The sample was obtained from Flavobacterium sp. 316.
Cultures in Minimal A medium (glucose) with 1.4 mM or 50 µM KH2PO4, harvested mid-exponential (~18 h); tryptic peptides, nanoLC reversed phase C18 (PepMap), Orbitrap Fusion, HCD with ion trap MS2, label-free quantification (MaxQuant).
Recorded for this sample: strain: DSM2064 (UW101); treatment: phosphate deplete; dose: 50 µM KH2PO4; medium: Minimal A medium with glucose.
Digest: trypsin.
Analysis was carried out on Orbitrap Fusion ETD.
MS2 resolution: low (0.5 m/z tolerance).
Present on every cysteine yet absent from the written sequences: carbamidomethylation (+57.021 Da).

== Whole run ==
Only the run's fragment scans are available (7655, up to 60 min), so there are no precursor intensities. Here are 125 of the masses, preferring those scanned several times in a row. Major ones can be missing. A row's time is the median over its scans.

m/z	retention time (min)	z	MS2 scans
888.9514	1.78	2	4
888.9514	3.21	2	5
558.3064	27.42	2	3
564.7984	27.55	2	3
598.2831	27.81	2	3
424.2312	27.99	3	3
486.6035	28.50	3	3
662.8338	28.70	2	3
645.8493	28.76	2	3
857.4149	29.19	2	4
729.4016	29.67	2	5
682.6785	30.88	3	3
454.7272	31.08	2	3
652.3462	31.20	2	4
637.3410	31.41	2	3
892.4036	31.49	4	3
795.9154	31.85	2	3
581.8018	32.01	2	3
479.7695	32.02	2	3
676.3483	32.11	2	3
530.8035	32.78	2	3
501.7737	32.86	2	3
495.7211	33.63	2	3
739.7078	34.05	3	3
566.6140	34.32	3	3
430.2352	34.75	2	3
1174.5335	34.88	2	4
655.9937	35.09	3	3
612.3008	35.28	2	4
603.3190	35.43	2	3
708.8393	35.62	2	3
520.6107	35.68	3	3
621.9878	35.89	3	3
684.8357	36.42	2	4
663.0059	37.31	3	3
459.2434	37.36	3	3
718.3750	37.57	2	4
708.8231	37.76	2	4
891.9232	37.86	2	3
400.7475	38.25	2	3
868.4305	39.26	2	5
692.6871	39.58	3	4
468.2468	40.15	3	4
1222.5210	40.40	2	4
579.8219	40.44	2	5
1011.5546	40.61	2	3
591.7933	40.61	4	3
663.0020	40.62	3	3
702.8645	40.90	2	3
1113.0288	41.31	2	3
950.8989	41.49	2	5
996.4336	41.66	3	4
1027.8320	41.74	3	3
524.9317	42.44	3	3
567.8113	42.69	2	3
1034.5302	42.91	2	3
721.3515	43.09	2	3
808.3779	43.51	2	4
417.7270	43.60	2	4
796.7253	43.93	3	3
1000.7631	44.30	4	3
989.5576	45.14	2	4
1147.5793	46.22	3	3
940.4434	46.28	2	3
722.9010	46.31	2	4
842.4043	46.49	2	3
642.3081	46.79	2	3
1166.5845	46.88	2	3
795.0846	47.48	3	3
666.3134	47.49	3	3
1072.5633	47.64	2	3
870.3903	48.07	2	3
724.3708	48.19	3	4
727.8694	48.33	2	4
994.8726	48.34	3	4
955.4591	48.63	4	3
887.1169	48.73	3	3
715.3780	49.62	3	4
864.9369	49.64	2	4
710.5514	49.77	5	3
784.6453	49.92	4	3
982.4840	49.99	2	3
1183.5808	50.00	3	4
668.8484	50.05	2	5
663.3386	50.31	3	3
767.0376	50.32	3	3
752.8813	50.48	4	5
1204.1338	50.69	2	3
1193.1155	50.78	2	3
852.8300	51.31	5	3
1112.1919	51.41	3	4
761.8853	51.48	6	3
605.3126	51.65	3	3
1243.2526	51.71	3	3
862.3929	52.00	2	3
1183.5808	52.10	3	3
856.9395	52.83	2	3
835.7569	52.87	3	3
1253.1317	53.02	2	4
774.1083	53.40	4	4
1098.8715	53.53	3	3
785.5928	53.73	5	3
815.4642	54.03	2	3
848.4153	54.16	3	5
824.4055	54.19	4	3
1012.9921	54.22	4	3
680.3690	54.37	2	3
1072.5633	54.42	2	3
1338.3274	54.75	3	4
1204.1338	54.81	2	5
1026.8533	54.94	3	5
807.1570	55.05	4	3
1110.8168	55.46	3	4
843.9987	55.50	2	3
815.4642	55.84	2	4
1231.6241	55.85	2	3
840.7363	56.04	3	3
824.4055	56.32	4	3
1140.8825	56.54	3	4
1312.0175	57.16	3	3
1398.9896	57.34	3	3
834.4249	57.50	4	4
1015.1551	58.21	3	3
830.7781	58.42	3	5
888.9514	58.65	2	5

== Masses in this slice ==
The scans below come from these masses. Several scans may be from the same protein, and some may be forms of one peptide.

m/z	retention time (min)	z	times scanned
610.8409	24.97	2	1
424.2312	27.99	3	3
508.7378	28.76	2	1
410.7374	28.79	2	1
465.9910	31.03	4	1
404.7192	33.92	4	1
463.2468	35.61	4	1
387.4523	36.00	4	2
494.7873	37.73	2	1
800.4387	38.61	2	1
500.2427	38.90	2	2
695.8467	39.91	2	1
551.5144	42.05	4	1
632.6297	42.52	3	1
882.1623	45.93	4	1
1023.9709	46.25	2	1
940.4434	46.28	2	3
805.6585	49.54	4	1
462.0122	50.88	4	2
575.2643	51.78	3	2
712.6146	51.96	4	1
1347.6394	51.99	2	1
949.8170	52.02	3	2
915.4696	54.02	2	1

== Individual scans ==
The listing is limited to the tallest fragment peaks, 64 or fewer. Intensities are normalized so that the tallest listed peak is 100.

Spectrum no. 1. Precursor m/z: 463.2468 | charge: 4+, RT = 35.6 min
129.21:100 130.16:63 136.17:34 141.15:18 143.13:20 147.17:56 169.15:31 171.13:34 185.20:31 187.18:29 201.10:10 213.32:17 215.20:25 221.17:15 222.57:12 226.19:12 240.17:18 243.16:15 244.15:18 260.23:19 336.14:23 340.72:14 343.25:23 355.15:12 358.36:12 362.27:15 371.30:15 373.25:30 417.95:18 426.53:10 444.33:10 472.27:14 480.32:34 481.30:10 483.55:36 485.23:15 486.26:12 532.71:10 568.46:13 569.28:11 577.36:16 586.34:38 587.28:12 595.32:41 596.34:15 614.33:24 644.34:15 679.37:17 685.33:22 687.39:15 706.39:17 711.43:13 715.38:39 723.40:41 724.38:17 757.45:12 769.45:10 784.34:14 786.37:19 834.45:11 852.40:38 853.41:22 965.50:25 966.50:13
Fragment assignments: [(147.17, "y1 +K"), (260.23, "y2 +L"), (480.32, "y4 +GY"), (595.32, "y5 +N[+0.9840]"), (723.40, "y6 +K"), (362.27, "y6 2+"), (965.50, "y8 +LE"), (483.55, "y8 2+"), (568.46, "y10 2+ +AV"), (373.25, "b3 +TDR"), (187.18, "b3 2+"), (472.27, "b4 +V"), (586.34, "b5 +N"), (715.38, "b6 +E"), (358.36, "b6 2+"), (786.37, "b7 +A"), (129.21, "y1-H2O"), (243.16, "y2-NH3"), (577.36, "y5-H2O"), (706.39, "y6-NH3"), (834.45, "y7-H2O"), (355.15, "b3-H2O"), (444.33, "a4"), (687.39, "a6"), (852.40, "y7 or b15 2+"), (136.17, "imm(Y)"), (481.30, "y4 isotope"), (587.28, "b5 isotope"), (596.34, "y5 isotope"), (724.38, "y6 isotope"), (966.50, "y8 isotope")]
First choice: TDRVNEAVLEKN[+0.9840]GYLK, probability 0.85; alternatively anything else, probability 0.15
From: Formylglycine-generating sulfatase enzyme (BB050_01059, A0AAC9D035, Flavobacterium anhuiense)

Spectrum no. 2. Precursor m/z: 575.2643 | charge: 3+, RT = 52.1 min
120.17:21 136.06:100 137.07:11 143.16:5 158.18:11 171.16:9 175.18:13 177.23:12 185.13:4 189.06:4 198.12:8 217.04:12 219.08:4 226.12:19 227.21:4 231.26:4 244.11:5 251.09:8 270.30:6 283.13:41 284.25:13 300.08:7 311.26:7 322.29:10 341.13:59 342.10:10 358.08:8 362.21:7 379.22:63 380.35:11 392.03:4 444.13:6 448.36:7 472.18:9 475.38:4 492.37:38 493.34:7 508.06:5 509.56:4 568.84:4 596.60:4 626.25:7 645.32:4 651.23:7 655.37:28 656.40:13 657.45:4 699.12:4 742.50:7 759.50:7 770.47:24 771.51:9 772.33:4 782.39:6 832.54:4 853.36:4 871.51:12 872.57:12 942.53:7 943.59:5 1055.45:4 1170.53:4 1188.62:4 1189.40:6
Fragment assignments: [(175.18, "y1 +R"), (322.29, "y2 +F"), (379.22, "y3 +G"), (492.37, "y4 +I"), (655.37, "y5 +Y"), (770.47, "y6 +D"), (871.51, "y7 +T"), (942.53, "y8 +A"), (472.18, "y8 2+"), (1188.62, "y10 +DM"), (311.26, "b2 +YF"), (651.23, "b5 +PQD"), (782.39, "b6 +M"), (853.36, "b7 +A"), (158.18, "y1-NH3"), (362.21, "y3-NH3"), (475.38, "y4-NH3"), (283.13, "a2"), (120.17, "imm(F)"), (136.06, "imm(Y)"), (380.35, "y3 isotope"), (493.34, "y4 isotope"), (656.40, "y5 isotope"), (771.51, "y6 isotope"), (943.59, "y8 isotope")]
First choice: YFPQDMATDYIGFR, probability 0.99
From: Formylglycine-generating sulfatase enzyme (BB050_01059, A0AAC9D035, Flavobacterium anhuiense)

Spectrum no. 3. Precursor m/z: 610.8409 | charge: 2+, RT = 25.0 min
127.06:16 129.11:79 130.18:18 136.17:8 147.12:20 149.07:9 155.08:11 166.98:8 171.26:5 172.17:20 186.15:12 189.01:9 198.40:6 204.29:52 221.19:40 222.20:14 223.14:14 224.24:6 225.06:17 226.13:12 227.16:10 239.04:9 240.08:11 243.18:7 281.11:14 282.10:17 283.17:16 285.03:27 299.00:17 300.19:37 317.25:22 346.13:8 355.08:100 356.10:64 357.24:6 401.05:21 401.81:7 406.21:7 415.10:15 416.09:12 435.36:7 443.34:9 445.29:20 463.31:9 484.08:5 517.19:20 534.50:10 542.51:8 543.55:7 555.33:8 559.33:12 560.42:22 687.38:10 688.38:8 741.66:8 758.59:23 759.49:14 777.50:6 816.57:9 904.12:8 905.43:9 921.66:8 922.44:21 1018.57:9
Fragment assignments: [(147.12, "y1 +K"), (204.29, "y2 +G"), (317.25, "y3 +I"), (559.33, "y5 +NK"), (687.38, "y6 +K"), (758.59, "y7 +A"), (921.66, "y8 +Y"), (172.17, "b2 +GN"), (300.19, "b3 +Q"), (463.31, "b4 +Y"), (129.11, "y1-H2O"), (186.15, "y2-H2O"), (741.66, "y7-NH3"), (155.08, "b2-NH3"), (282.10, "b3-H2O"), (435.36, "a4"), (445.29, "y4 or b4-H2O"), (136.17, "imm(Y)"), (759.49, "y7 isotope")]
First choice: GNQYAKNKIGK, probability 0.99
From: Formylglycine-generating sulfatase enzyme (BB050_01059, A0AAC9D035, Flavobacterium anhuiense)

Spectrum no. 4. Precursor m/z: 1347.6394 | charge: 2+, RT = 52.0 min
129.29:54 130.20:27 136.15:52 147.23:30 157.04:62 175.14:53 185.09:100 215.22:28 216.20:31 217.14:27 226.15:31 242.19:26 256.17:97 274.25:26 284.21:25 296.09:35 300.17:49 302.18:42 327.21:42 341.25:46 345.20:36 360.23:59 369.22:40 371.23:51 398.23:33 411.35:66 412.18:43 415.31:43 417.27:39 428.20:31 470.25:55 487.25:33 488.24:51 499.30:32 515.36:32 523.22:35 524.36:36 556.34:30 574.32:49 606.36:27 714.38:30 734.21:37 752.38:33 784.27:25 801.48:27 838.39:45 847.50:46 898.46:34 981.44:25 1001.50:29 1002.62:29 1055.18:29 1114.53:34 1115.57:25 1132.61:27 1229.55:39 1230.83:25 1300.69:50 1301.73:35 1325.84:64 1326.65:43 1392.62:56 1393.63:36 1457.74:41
Fragment assignments: nothing assigned
First choice: unidentified

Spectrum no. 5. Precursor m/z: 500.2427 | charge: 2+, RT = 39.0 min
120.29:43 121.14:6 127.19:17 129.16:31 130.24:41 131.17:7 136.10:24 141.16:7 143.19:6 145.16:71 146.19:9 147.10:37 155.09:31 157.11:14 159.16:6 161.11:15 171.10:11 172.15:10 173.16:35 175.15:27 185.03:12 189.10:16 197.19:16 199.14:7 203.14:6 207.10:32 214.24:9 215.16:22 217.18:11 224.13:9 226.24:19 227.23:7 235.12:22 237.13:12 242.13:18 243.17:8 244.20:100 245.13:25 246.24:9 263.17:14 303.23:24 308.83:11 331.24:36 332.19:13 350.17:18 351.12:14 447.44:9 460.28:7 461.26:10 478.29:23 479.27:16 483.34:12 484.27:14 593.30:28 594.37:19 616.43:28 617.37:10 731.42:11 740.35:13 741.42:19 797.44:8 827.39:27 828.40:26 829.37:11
Fragment assignments: nothing assigned
First choice: unidentified

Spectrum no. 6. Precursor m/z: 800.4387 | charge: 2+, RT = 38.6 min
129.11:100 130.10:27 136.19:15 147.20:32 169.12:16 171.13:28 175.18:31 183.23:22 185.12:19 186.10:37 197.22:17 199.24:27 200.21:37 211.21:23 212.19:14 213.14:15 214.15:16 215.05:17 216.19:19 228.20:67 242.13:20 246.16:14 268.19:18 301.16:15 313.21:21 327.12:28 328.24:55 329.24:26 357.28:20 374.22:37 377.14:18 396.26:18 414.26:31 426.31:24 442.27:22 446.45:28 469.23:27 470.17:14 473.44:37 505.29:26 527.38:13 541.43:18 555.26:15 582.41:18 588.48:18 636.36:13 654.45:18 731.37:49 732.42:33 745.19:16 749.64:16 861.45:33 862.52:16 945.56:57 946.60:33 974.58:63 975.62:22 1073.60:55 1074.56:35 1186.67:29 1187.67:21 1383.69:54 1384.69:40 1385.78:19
Fragment assignments: [(175.18, "y1 +R"), (377.14, "y3 +SD"), (505.29, "y4 +K"), (861.45, "y7 +ENI"), (974.58, "y8 +L"), (1073.60, "y9 +V"), (1186.67, "y10 +L"), (199.24, "b2 +TP"), (414.26, "b4 +SQ"), (527.38, "b5 +L"), (268.19, "b3-H2O"), (396.26, "b4-H2O"), (171.13, "a2"), (862.52, "y7 isotope"), (975.62, "y8 isotope"), (1074.56, "y9 isotope"), (1187.67, "y10 isotope")]
First choice: TPSQLVLENIKSDR, probability 0.99
From: Intradiol ring-cleavage dioxygenase (NU08_4037, A0A444VTF9, Flavobacterium anhuiense)

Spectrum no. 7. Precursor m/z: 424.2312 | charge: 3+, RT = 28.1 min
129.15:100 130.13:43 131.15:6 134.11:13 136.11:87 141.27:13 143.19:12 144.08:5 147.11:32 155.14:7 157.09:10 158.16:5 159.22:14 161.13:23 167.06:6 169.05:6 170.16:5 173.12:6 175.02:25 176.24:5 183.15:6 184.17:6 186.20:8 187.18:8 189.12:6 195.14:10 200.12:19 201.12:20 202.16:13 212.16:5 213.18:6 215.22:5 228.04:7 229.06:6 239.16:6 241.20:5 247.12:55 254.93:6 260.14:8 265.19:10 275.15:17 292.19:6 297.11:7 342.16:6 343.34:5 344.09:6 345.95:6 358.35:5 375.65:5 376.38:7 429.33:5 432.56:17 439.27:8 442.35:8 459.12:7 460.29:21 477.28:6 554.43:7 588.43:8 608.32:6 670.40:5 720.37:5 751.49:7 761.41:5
Fragment assignments: [(147.11, "y1 +K"), (460.29, "y4 +GQK"), (588.43, "y5 +K"), (751.49, "y6 +Y"), (376.38, "y6 2+"), (129.15, "y1-H2O"), (265.19, "a2"), (275.15, "y2 or b2-H2O"), (136.11, "imm(Y)")]
First choice: EYNIYKGQKK, probability 0.99
From: Formylglycine-generating sulfatase enzyme (BB050_01059, A0AAC9D035, Flavobacterium anhuiense)

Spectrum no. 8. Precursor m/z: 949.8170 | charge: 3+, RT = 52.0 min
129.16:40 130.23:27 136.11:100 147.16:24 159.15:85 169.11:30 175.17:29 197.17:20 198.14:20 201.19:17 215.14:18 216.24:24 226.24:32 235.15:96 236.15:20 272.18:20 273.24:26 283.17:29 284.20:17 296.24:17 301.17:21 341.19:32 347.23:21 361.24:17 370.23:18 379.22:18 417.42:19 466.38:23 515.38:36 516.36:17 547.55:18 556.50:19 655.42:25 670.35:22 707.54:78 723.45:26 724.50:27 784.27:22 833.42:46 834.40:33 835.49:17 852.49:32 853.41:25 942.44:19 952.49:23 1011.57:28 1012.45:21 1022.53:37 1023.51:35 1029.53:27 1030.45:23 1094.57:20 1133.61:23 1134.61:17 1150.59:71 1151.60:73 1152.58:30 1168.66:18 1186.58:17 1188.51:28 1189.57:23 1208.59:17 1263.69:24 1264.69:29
Fragment assignments: [(175.17, "y1 +R"), (361.24, "y2 +W"), (723.45, "y5 +FSK"), (852.49, "y6 +E"), (1022.53, "y8 +AV"), (1150.59, "y9 +Q"), (1263.69, "y10 +I"), (235.15, "b2 +HP"), (670.35, "b6"), (833.42, "b7 +Y"), (417.42, "b7 2+"), (1029.53, "b9 +PV"), (515.38, "b9 2+"), (1133.61, "y9-NH3"), (1011.57, "b9-H2O"), (1168.66, "b11-NH3"), (136.11, "imm(Y)"), (159.15, "imm(W)"), (1012.45, "b9-H2O isotope"), (1134.61, "y9-NH3 isotope")]
First choice: HPSYANYPVVGVNWIQAVEFSKWR, probability 0.99
From: Formylglycine-generating sulfatase enzyme (BB050_01059, A0AAC9D035, Flavobacterium anhuiense)

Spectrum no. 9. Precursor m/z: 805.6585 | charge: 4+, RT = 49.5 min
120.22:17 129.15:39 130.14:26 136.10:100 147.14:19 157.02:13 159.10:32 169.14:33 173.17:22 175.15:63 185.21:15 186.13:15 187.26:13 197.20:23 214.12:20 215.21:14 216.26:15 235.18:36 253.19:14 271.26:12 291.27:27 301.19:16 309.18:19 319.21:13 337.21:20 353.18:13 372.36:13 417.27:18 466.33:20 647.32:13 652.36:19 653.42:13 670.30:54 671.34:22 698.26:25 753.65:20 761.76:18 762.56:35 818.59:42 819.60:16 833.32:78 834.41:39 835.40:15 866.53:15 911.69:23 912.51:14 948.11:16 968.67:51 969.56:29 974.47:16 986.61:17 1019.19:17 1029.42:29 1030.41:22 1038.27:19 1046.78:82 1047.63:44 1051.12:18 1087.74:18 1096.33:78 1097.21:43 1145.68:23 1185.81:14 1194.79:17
Against scan 8, the neutral mass is about 372.18 Da heavier. The peaks in common include that scan's b2, b6, b7, b7 2+, b9 and y1.
Fragment assignments: [(175.15, "y1 +R"), (818.59, "y13 2+"), (911.69, "y14 2+ +W"), (968.67, "y15 2+ +N"), (1046.78, "y17 2+ +GV"), (1096.33, "y18 2+ +V"), (1145.68, "y19 2+ +V"), (235.18, "b2 +HP"), (670.30, "b6"), (833.32, "b7 +Y"), (417.27, "b7 2+"), (1029.42, "b9 +PV"), (652.36, "b6-H2O"), (698.26, "y17 3+ or y11 2+"), (120.22, "imm(F)"), (136.10, "imm(Y)"), (159.10, "imm(W)"), (671.34, "b6 isotope"), (834.41, "b7 isotope"), (1030.41, "b9 isotope")]
First choice: HPSYANYPVVGVNWIQAVEFSKWRTDR, probability 0.99
From: Formylglycine-generating sulfatase enzyme (BB050_01059, A0AAC9D035, Flavobacterium anhuiense)

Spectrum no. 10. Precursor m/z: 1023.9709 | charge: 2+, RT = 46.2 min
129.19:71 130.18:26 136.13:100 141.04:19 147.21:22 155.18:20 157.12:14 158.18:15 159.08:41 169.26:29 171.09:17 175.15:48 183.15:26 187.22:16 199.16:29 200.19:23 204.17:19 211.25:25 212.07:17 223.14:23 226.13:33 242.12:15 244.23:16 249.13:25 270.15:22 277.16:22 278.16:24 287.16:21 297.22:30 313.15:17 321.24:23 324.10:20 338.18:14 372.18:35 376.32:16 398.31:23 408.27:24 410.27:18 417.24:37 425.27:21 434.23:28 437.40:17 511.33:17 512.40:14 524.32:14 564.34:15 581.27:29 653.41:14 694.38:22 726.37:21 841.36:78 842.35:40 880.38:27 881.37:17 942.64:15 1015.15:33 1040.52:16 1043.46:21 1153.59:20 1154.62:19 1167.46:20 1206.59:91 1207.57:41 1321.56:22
Fragment assignments: [(175.15, "y1 +R"), (338.18, "y2 +Y"), (425.27, "y3 +S"), (524.32, "y4 +V"), (581.27, "y5 +G"), (694.38, "y6 +I"), (880.38, "y7 +W"), (1043.46, "y8 +Y"), (1206.59, "y9 +Y"), (1321.56, "y10 +D"), (942.64, "y14 2+"), (278.16, "b2 +YN"), (434.23, "b3 +R"), (726.37, "b5 +YE"), (841.36, "b6 +D"), (1167.46, "b8 +YY"), (157.12, "y1-H2O"), (158.18, "y1-NH3"), (321.24, "y2-NH3"), (408.27, "y3-NH3"), (564.34, "y5-NH3"), (417.24, "b3-NH3"), (1015.15, "precursor-H2O 2+"), (159.08, "imm(W)"), (842.35, "b6 isotope"), (881.37, "y7 isotope"), (1207.57, "y9 isotope")]
First choice: YNRYEDYYWIGVSYR, probability 0.99
From: Bacteroidetes-specific putative membrane protein (NU08_2867, A0A444VWN1, Flavobacterium anhuiense)

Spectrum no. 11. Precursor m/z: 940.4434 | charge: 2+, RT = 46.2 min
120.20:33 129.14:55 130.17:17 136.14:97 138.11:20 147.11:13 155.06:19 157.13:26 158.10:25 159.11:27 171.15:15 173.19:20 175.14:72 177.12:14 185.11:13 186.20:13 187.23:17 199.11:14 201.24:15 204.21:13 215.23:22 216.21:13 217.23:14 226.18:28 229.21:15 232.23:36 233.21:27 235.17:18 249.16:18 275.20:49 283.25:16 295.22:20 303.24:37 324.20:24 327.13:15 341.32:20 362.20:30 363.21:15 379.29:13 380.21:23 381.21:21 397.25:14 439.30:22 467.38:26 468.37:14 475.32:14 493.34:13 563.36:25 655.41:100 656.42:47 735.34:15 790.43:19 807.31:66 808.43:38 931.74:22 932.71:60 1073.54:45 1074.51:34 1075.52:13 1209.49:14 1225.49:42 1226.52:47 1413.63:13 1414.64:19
Compared with scan 2, the neutral mass is about 156.10 Da heavier. The peaks in common include that scan's y1, y3 and y5. Shifted by that mass: scan 2's b2 to 467.38 (b3 here), b5 to 807.31 (b6 here).
Fragment assignments: [(175.14, "y1 +R"), (379.29, "y3 +GF"), (655.41, "y5 +YI"), (1073.54, "y9"), (1413.63, "y12 +PQD"), (467.38, "b3 +RYF"), (807.31, "b6 +PQD"), (1225.49, "b10"), (157.13, "y1-H2O"), (362.20, "y3-NH3"), (475.32, "y4-NH3"), (303.24, "b2-NH3"), (790.43, "b6-NH3"), (129.14, "a1"), (439.30, "a3"), (931.74, "precursor-H2O 2+"), (120.20, "imm(F)"), (136.14, "imm(Y)"), (656.42, "y5 isotope"), (808.43, "b6 isotope"), (1074.51, "y9 isotope")]
First choice: RYFPQDMATDYIGFR, probability 0.90
From: Formylglycine-generating sulfatase enzyme (BB050_01059, A0AAC9D035, Flavobacterium anhuiense)

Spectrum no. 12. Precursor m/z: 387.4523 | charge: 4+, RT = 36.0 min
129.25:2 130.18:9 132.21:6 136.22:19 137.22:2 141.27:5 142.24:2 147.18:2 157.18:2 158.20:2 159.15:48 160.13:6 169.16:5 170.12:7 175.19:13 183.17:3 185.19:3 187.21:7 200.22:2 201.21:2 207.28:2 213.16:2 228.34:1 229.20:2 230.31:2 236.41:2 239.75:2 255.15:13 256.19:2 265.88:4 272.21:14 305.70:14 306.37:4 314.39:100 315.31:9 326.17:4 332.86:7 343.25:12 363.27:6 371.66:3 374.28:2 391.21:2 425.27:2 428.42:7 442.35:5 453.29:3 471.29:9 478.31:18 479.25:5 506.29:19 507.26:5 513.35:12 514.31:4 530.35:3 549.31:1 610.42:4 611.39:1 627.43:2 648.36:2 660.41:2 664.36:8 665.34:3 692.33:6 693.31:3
Fragment assignments: [(175.19, "y1 +R"), (530.35, "y4 +AQR"), (314.39, "y5 2+ +P"), (428.42, "y7 2+ +LD"), (272.21, "b2 +DR"), (343.25, "b3 +A"), (506.29, "b4 +Y"), (692.33, "b5 +W"), (442.35, "y3-NH3"), (513.35, "y4-NH3"), (610.42, "y5-NH3"), (255.15, "b2-NH3"), (326.17, "b3-NH3"), (478.31, "a4 or y11 3+"), (136.22, "imm(Y)"), (159.15, "imm(W)"), (507.26, "b4 isotope"), (514.31, "y4-NH3 isotope"), (611.39, "y5-NH3 isotope"), (693.31, "b5 isotope")]
First choice: DRAYWLDPAQRR, probability 0.99
From: Formylglycine-generating sulfatase enzyme (BB050_01059, A0AAC9D035, Flavobacterium anhuiense)

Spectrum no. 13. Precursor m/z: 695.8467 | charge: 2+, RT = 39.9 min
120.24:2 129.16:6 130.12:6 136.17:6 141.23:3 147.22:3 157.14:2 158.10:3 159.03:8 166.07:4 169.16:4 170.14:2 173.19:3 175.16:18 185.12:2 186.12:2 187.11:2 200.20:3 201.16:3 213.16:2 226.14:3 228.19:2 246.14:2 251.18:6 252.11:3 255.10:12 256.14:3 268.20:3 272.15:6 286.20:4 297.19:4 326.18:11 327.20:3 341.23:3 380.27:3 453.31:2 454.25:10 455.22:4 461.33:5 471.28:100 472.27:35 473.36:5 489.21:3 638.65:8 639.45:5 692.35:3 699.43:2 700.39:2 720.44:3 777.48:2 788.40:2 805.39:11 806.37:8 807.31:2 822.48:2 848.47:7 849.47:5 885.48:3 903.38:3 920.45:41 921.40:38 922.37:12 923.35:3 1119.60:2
Compared with scan 12, the neutral mass is about 156.10 Da lighter. The peaks in common include that scan's b2, b5 and y1.
Fragment assignments: [(175.16, "y1 +R"), (471.28, "y4 +PAQ"), (699.43, "y6 +LD"), (885.48, "y7 +W"), (1119.60, "y9 +AY"), (272.15, "b2 +DR"), (692.35, "b5 +AYW"), (805.39, "b6 +L"), (920.45, "b7 +D"), (157.14, "y1-H2O"), (158.10, "y1-NH3"), (286.20, "y2-NH3"), (453.31, "y4-H2O"), (454.25, "y4-NH3"), (255.10, "b2-NH3"), (326.18, "b3-NH3"), (489.21, "b4-NH3"), (788.40, "b6-NH3"), (903.38, "b7-NH3"), (136.17, "imm(Y)"), (159.03, "imm(W)"), (455.22, "y4-NH3 isotope"), (472.27, "y4 isotope")]
First choice: DRAYWLDPAQR, probability 0.99
From: Formylglycine-generating sulfatase enzyme (BB050_01059, A0AAC9D035, Flavobacterium anhuiense)

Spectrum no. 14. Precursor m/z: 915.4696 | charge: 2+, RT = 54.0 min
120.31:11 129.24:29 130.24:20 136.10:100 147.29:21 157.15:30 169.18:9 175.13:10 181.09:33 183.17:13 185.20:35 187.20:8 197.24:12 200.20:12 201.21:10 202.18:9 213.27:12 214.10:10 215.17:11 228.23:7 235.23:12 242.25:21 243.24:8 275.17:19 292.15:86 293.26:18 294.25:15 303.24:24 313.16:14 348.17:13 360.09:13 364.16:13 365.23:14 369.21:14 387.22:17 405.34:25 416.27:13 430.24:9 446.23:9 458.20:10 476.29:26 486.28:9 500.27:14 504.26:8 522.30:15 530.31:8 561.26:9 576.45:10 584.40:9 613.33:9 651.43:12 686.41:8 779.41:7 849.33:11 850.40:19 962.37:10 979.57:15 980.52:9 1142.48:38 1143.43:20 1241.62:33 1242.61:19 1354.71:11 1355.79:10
Fragment assignments: nothing assigned
First choice: unknown

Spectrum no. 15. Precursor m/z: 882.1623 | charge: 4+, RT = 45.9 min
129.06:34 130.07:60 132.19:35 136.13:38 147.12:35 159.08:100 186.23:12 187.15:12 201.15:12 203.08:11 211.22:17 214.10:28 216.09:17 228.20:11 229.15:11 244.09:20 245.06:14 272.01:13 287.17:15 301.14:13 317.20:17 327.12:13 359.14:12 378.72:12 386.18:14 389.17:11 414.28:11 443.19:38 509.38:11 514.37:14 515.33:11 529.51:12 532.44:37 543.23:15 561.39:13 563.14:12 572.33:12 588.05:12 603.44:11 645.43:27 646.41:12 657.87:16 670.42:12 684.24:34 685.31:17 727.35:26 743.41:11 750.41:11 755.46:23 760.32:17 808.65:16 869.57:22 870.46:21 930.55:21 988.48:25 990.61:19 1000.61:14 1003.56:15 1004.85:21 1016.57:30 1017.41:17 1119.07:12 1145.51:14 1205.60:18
Fragment assignments: [(147.12, "y1 +K"), (317.20, "y3 +AV"), (532.44, "y5 +TN"), (645.43, "y6 +I"), (1003.56, "y10"), (1205.60, "y12 +SD"), (603.44, "y12 2+"), (443.19, "b4"), (572.33, "b5 +Q[+0.9840]"), (378.72, "b7 2+ +LA"), (509.38, "b9 2+ +NF"), (1145.51, "b10 +K"), (129.06, "y1-H2O"), (130.07, "y1-NH3"), (228.20, "y2-H2O"), (229.15, "y2-NH3"), (414.28, "y4-NH3"), (743.41, "y7-NH3"), (760.32, "y7 or y15 2+"), (136.13, "imm(Y)"), (159.08, "imm(W)"), (646.41, "y6 isotope")]
First choice: NRGDQ[+0.9840]LANFKQGNGDYGGIAGWSDDGADITNAVK, probability 0.50; alternatively N[+0.9840]RGDQLANFKQGNGDYGGIAGWSDDGADITNAVK, probability 0.25; alternatively NRGDQLAN[+0.9840]FKQGNGDYGGIAGWSDDGADITNAVK, probability 0.10; alternatively NRGDQLANFKQGN[+0.9840]GDYGGIAGWSDDGADITNAVK, probability 0.05
Localization is not certain.
From: Formylglycine-generating sulfatase enzyme (BB050_01059, A0AAC9D035, Flavobacterium anhuiense)

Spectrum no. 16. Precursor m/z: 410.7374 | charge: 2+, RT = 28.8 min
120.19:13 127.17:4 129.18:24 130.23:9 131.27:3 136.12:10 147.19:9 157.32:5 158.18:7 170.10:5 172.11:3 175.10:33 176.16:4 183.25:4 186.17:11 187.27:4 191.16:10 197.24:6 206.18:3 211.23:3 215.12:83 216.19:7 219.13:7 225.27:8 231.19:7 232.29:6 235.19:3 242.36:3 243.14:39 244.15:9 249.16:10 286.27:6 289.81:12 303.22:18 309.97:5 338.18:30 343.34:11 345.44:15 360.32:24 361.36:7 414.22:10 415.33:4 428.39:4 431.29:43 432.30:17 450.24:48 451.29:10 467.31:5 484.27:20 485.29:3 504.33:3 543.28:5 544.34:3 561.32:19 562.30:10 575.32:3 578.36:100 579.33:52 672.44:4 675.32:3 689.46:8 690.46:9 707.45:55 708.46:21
Fragment assignments: [(147.19, "y1 +K"), (303.22, "y2 +R"), (360.32, "y3 +G"), (431.29, "y4 +A"), (578.36, "y5 +F"), (289.81, "y5 2+"), (707.45, "y6 +E"), (243.14, "b2 +IE"), (129.18, "y1-H2O"), (286.27, "y2-NH3"), (414.22, "y4-NH3"), (561.32, "y5-NH3"), (689.46, "y6-H2O"), (225.27, "b2-H2O"), (215.12, "a2"), (120.19, "imm(F)"), (361.36, "y3 isotope"), (415.33, "y4-NH3 isotope"), (432.30, "y4 isotope"), (708.46, "y6 isotope")]
First choice: IEFAGRK, probability 0.99
From: T9SS C-terminal target domain-containing protein (BB050_03441, A0AAC9D2R2, Flavobacterium anhuiense)

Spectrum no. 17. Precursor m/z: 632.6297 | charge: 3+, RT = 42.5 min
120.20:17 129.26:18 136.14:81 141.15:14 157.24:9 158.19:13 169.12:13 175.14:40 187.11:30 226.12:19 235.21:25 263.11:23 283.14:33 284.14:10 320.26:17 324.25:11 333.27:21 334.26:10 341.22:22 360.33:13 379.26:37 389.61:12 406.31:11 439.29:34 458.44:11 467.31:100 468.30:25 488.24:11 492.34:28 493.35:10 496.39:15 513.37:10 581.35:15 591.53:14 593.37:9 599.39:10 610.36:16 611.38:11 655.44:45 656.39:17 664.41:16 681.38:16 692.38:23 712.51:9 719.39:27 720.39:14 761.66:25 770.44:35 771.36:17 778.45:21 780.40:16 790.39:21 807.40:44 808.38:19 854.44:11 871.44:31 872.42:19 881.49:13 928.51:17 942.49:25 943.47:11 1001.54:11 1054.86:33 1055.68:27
Against scan 11, the neutral mass is about 16.00 Da heavier. Shared peaks include scan 11's b3, b6, y1, y3 and y5.
Fragment assignments: [(175.14, "y1 +R"), (379.26, "y3 +GF"), (492.34, "y4 +I"), (655.44, "y5 +Y"), (770.44, "y6 +D"), (871.44, "y7 +T"), (942.49, "y8 +A"), (320.26, "b2 +RY"), (467.31, "b3 +F"), (283.14, "b4 2+ +P"), (692.38, "b5 +Q"), (807.40, "b6 +D"), (513.37, "b8 2+ +M[+15.9949]A"), (854.44, "y7-NH3"), (790.39, "b6-NH3"), (439.29, "a3"), (664.41, "a5"), (120.20, "imm(F)"), (136.14, "imm(Y)"), (468.30, "b3 isotope"), (493.35, "y4 isotope"), (656.39, "y5 isotope"), (771.36, "y6 isotope"), (808.38, "b6 isotope"), (872.42, "y7 isotope"), (943.47, "y8 isotope")]
First choice: RYFPQDM[+15.9949]ATDYIGFR, probability 0.99
From: Formylglycine-generating sulfatase enzyme (BB050_01059, A0AAC9D035, Flavobacterium anhuiense)

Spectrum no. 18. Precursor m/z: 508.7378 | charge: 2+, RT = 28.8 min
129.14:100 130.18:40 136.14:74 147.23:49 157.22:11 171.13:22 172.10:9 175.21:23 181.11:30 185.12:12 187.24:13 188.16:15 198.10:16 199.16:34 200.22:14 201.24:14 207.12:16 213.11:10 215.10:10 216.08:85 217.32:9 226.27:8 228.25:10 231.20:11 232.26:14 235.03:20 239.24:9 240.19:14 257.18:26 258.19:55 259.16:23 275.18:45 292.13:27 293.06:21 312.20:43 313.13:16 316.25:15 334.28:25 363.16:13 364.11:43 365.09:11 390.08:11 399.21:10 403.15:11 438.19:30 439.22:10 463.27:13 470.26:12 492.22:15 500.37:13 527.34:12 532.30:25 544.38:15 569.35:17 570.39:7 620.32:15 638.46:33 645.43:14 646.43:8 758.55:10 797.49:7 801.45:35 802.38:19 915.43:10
Fragment assignments: [(147.23, "y1 +K"), (275.18, "y2 +Q"), (438.19, "y3 +Y"), (638.46, "y5 +EA"), (801.45, "y6 +Y"), (915.43, "y7 +N"), (216.08, "b2 +TN"), (129.14, "y1-H2O"), (257.18, "y2-H2O"), (620.32, "y5-H2O"), (198.10, "b2-H2O"), (199.16, "b2-NH3"), (188.16, "a2"), (136.14, "imm(Y)"), (439.22, "y3 isotope"), (802.38, "y6 isotope")]
First choice: TNYEAYQK, probability 0.95
From: Dienelactone hydrolase (BB050_02933, A0AAC9D3I4, Flavobacterium anhuiense)

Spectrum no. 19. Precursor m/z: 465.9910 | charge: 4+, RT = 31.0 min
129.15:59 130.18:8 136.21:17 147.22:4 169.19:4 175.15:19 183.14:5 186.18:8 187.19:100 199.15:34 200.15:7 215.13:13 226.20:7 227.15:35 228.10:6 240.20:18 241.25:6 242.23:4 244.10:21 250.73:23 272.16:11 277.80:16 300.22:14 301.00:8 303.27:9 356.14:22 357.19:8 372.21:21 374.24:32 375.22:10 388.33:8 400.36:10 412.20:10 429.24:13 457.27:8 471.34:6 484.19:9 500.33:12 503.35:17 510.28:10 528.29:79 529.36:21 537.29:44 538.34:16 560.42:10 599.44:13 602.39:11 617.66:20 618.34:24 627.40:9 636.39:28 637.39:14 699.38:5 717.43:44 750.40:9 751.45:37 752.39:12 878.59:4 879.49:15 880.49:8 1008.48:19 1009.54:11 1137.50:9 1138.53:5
Fragment assignments: [(175.15, "y1 +R"), (303.27, "y2 +Q"), (374.24, "y3 +A"), (537.29, "y4 +Y"), (636.39, "y5 +V"), (751.45, "y6 +N[+0.9840]"), (879.49, "y7 +K"), (1008.48, "y8 +E"), (1137.50, "y9 +E"), (372.21, "b4"), (429.24, "b5 +G"), (215.13, "b5 2+"), (528.29, "b6 +V"), (627.40, "b7 +V"), (356.14, "y3-H2O"), (560.42, "y9-H2O 2+"), (240.20, "b3-NH3"), (510.28, "b6-H2O"), (500.33, "a6"), (129.15, "b2 or b3 2+"), (412.20, "b5-NH3 or y10 3+"), (136.21, "imm(Y)"), (375.22, "y3 isotope"), (529.36, "b6 isotope"), (538.34, "y4 isotope"), (637.39, "y5 isotope"), (752.39, "y6 isotope"), (880.49, "y7 isotope"), (1009.54, "y8 isotope"), (1138.53, "y9 isotope")]
First choice: AGKDGVVPEEKN[+0.9840]VYAQR, probability 0.95
From: Formylglycine-generating sulfatase enzyme (BB050_01059, A0AAC9D035, Flavobacterium anhuiense)

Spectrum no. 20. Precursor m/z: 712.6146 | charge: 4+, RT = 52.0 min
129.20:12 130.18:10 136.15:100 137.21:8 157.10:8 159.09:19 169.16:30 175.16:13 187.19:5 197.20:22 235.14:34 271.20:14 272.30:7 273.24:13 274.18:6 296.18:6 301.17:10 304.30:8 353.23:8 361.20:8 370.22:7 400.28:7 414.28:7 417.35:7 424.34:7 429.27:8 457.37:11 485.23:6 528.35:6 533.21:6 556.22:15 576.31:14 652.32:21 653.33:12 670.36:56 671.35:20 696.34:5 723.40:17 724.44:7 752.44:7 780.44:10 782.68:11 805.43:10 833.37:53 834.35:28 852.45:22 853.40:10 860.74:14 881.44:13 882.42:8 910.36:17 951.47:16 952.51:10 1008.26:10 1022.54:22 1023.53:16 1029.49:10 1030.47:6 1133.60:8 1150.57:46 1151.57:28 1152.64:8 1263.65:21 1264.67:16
Same neutral mass as scan 8, at another charge and at about the same time. The peaks in common include that scan's b9, y1, y2, y5, y6, y8, y9 and y10.
Fragment assignments: [(175.16, "y1 +R"), (361.20, "y2 +W"), (576.31, "y4 +SK"), (723.40, "y5 +F"), (852.45, "y6 +E"), (951.47, "y7 +V"), (1022.54, "y8 +A"), (1150.57, "y9 +Q"), (1263.65, "y10 +I"), (860.74, "y14 2+"), (910.36, "y15 2+ +V"), (1008.26, "y17 2+ +PV"), (235.14, "b2 +HP"), (485.23, "b4 +SY"), (556.22, "b5 +A"), (670.36, "b6 +N"), (833.37, "b7 +Y"), (417.35, "b7 2+"), (1029.49, "b9 +PV"), (157.10, "y1-H2O"), (1133.60, "y9-NH3"), (652.32, "b6-H2O"), (528.35, "a5"), (136.15, "imm(Y)"), (159.09, "imm(W)"), (671.35, "b6 isotope"), (724.44, "y5 isotope"), (834.35, "b7 isotope"), (853.40, "y6 isotope"), (952.51, "y7 isotope"), (1023.53, "y8 isotope"), (1030.47, "b9 isotope"), (1151.57, "y9 isotope"), (1264.67, "y10 isotope")]
First choice: HPSYANYPVVGVNWIQAVEFSKWR, probability 0.99
From: Formylglycine-generating sulfatase enzyme (BB050_01059, A0AAC9D035, Flavobacterium anhuiense)

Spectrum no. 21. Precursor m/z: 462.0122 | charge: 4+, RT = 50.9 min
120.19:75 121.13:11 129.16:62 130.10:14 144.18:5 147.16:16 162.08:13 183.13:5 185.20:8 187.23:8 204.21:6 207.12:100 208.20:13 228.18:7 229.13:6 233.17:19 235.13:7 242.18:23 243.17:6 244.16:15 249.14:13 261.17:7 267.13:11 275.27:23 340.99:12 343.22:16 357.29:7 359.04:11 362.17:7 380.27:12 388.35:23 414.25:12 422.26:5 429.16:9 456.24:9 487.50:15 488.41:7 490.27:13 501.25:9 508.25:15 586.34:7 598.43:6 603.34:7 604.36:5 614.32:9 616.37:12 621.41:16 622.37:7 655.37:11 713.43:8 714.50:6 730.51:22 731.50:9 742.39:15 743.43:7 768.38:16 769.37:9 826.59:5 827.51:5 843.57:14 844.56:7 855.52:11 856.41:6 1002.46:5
Fragment assignments: nothing assigned
First choice: none found

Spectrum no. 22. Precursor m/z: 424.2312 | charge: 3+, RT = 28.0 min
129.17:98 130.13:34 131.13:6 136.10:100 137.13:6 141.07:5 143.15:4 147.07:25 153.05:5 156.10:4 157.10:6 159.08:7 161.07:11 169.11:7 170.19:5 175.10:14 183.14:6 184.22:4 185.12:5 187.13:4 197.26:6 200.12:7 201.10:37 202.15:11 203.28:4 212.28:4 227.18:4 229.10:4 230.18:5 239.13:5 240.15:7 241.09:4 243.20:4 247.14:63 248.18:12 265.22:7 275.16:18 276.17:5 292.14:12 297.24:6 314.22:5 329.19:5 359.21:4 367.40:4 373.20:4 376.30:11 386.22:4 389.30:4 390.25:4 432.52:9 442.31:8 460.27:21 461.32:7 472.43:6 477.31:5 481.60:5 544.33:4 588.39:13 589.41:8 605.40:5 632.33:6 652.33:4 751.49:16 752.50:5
The same precursor as scan 7 and at about the same time. Shared peaks include that scan's y1, y4, y5, y6 and y6 2+.
Fragment assignments: [(147.07, "y1 +K"), (275.16, "y2 +K"), (460.27, "y4 +GQ"), (588.39, "y5 +K"), (751.49, "y6 +Y"), (376.30, "y6 2+"), (432.52, "y7 2+ +I"), (129.17, "y1-H2O"), (386.22, "y3-NH3"), (442.31, "y4-H2O"), (136.10, "imm(Y)"), (461.32, "y4 isotope"), (752.50, "y6 isotope")]
First choice: EYNIYKGQKK, probability 0.99
From: Formylglycine-generating sulfatase enzyme (BB050_01059, A0AAC9D035, Flavobacterium anhuiense)

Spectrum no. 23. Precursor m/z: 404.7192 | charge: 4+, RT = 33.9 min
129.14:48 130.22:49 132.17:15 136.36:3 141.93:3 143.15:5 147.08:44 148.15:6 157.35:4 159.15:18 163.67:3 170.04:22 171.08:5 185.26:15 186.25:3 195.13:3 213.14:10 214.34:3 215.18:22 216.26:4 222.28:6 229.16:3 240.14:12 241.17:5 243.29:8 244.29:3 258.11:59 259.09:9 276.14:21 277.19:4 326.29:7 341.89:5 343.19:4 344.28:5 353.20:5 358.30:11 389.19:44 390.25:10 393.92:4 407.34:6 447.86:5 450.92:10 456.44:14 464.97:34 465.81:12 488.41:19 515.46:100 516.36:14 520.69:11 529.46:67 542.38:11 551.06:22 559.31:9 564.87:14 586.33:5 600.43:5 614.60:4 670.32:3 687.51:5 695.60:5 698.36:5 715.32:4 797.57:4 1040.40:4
Fragment assignments: [(147.08, "y1 +K"), (276.14, "y2 +E"), (389.19, "y3 +L"), (195.13, "y3 2+"), (488.41, "y4 +V"), (343.19, "b2 +WR"), (358.30, "b5 2+ +TDR"), (464.97, "b7 2+ +VN"), (564.87, "b9 2+ +EA"), (129.14, "y1-H2O"), (258.11, "y2-H2O"), (698.36, "b5-NH3"), (529.46, "y9 2+ or b8 2+"), (542.38, "y5-NH3 or b4-NH3"), (559.31, "y5 or b4"), (159.15, "imm(W)"), (390.25, "y3 isotope")]
First choice: WRTDRVNEAVLEK, probability 0.98
From: Formylglycine-generating sulfatase enzyme (BB050_01059, A0AAC9D035, Flavobacterium anhuiense)

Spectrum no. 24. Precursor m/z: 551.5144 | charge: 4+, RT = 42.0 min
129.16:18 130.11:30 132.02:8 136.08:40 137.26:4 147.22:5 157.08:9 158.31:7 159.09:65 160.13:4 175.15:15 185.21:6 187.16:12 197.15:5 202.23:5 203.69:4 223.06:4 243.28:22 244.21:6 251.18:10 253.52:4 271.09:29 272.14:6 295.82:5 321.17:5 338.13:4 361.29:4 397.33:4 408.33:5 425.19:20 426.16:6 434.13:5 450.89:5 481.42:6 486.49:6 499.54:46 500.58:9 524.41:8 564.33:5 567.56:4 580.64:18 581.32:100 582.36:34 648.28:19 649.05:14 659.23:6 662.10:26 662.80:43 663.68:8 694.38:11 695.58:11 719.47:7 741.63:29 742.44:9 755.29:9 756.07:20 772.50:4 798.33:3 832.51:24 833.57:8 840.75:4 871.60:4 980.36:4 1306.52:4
Against scan 10, the neutral mass is about 156.10 Da heavier. The peaks in common include scan 10's y1, y2, y3, y4, y5 and y6. Shifted by that mass: scan 10's b2 to 434.13 (b3 here).
Fragment assignments: [(175.15, "y1 +R"), (338.13, "y2 +Y"), (425.19, "y3 +S"), (524.41, "y4 +V"), (581.32, "y5 +G"), (694.38, "y6 +I"), (434.13, "b3 +RYN"), (295.82, "b4 2+ +R"), (499.54, "b7 2+ +YED"), (580.64, "b8 2+ +Y"), (755.29, "b10 2+ +YW"), (157.08, "y1-H2O"), (321.17, "y2-NH3"), (564.33, "y5-NH3"), (980.36, "b7-NH3"), (1306.52, "b9-NH3"), (129.16, "a1"), (136.08, "imm(Y)"), (159.09, "imm(W)"), (426.16, "y3 isotope"), (582.36, "y5 isotope")]
First choice: RYNRYEDYYWIGVSYR, probability 0.99
From: Bacteroidetes-specific putative membrane protein (NU08_2867, A0A444VWN1, Flavobacterium anhuiense)

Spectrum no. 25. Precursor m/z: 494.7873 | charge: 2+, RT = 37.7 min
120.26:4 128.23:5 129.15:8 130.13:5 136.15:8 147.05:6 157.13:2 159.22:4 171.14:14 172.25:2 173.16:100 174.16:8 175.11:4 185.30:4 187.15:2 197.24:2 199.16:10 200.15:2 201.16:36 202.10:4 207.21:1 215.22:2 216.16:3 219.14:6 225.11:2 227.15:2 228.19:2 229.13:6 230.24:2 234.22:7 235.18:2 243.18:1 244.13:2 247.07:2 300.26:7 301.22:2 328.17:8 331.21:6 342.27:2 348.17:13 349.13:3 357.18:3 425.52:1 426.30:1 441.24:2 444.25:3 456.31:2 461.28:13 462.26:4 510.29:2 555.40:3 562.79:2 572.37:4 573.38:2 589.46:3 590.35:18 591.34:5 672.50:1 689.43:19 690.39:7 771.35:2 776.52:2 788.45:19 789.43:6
Fragment assignments: [(147.05, "y1 +K"), (234.22, "y2 +S"), (348.17, "y3 +N"), (461.28, "y4 +L"), (590.35, "y5 +E"), (689.43, "y6 +V"), (788.45, "y7 +V"), (201.16, "b2 +VT"), (300.26, "b3 +V"), (129.15, "y1-H2O"), (216.16, "y2-H2O"), (331.21, "y3-NH3"), (444.25, "y4-NH3"), (572.37, "y5-H2O"), (510.29, "b5-H2O"), (173.16, "a2"), (462.26, "y4 isotope"), (591.34, "y5 isotope"), (690.39, "y6 isotope"), (789.43, "y7 isotope")]
First choice: VTVVELNSK, probability 0.99
From: Uncharacterized protein (JJC05_08815, A0A8G0P3P7, Flavobacterium columnare)

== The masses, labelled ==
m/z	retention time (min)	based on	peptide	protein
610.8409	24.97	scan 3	GNQYAKNKIGK	Formylglycine-generating sulfatase enzyme (A0AAC9D035)
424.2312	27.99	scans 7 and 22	EYNIYKGQKK	Formylglycine-generating sulfatase enzyme (A0AAC9D035)
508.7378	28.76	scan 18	TNYEAYQK	Dienelactone hydrolase (A0AAC9D3I4)
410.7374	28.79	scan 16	IEFAGRK	T9SS C-terminal target domain-containing protein (A0AAC9D2R2)
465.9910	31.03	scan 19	AGKDGVVPEEKN[+0.9840]VYAQR	Formylglycine-generating sulfatase enzyme (A0AAC9D035)
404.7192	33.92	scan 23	WRTDRVNEAVLEK	Formylglycine-generating sulfatase enzyme (A0AAC9D035)
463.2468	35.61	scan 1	TDRVNEAVLEKN[+0.9840]GYLK	Formylglycine-generating sulfatase enzyme (A0AAC9D035)
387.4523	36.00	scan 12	DRAYWLDPAQRR	Formylglycine-generating sulfatase enzyme (A0AAC9D035)
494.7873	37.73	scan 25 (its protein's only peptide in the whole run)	VTVVELNSK	Uncharacterized protein (A0A8G0P3P7) (rests on one peptide)
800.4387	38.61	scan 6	TPSQLVLENIKSDR	Intradiol ring-cleavage dioxygenase (A0A444VTF9)
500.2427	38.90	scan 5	not assigned	-
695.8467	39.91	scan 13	DRAYWLDPAQR	Formylglycine-generating sulfatase enzyme (A0AAC9D035)
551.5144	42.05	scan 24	RYNRYEDYYWIGVSYR	Bacteroidetes-specific putative membrane protein (A0A444VWN1)
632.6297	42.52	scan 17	RYFPQDM[+15.9949]ATDYIGFR	Formylglycine-generating sulfatase enzyme (A0AAC9D035)
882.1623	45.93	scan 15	NRGDQ[+0.9840]LANFKQGNGDYGGIAGWSDDGADITNAVK (site uncertain)	Formylglycine-generating sulfatase enzyme (A0AAC9D035)
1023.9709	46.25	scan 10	YNRYEDYYWIGVSYR	Bacteroidetes-specific putative membrane protein (A0A444VWN1)
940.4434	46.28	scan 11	RYFPQDMATDYIGFR	Formylglycine-generating sulfatase enzyme (A0AAC9D035)
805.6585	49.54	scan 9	HPSYANYPVVGVNWIQAVEFSKWRTDR	Formylglycine-generating sulfatase enzyme (A0AAC9D035)
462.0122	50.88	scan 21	not assigned	-
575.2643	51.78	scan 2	YFPQDMATDYIGFR	Formylglycine-generating sulfatase enzyme (A0AAC9D035)
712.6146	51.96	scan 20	HPSYANYPVVGVNWIQAVEFSKWR	Formylglycine-generating sulfatase enzyme (A0AAC9D035)
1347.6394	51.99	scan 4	not assigned	-
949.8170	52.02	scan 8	HPSYANYPVVGVNWIQAVEFSKWR	Formylglycine-generating sulfatase enzyme (A0AAC9D035)
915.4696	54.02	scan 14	not assigned	-

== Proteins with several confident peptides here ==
- Scans 1, 2, 3, 7, 8, 9, 11, 12, 13, 15, 17, 19, 20, 22 and 23: 12 peptides of Formylglycine-generating sulfatase enzyme (BB050_01059, A0AAC9D035, Flavobacterium anhuiense). These scans cover residues 156-195, 241-257, 286-295, 310-343, 383-393 and 518-543 of its 561 residues.
- Scans 10 and 24: 2 peptides of Bacteroidetes-specific putative membrane protein (NU08_2867, A0A444VWN1, Flavobacterium anhuiense). These scans cover residues 252-267 of its 335 residues.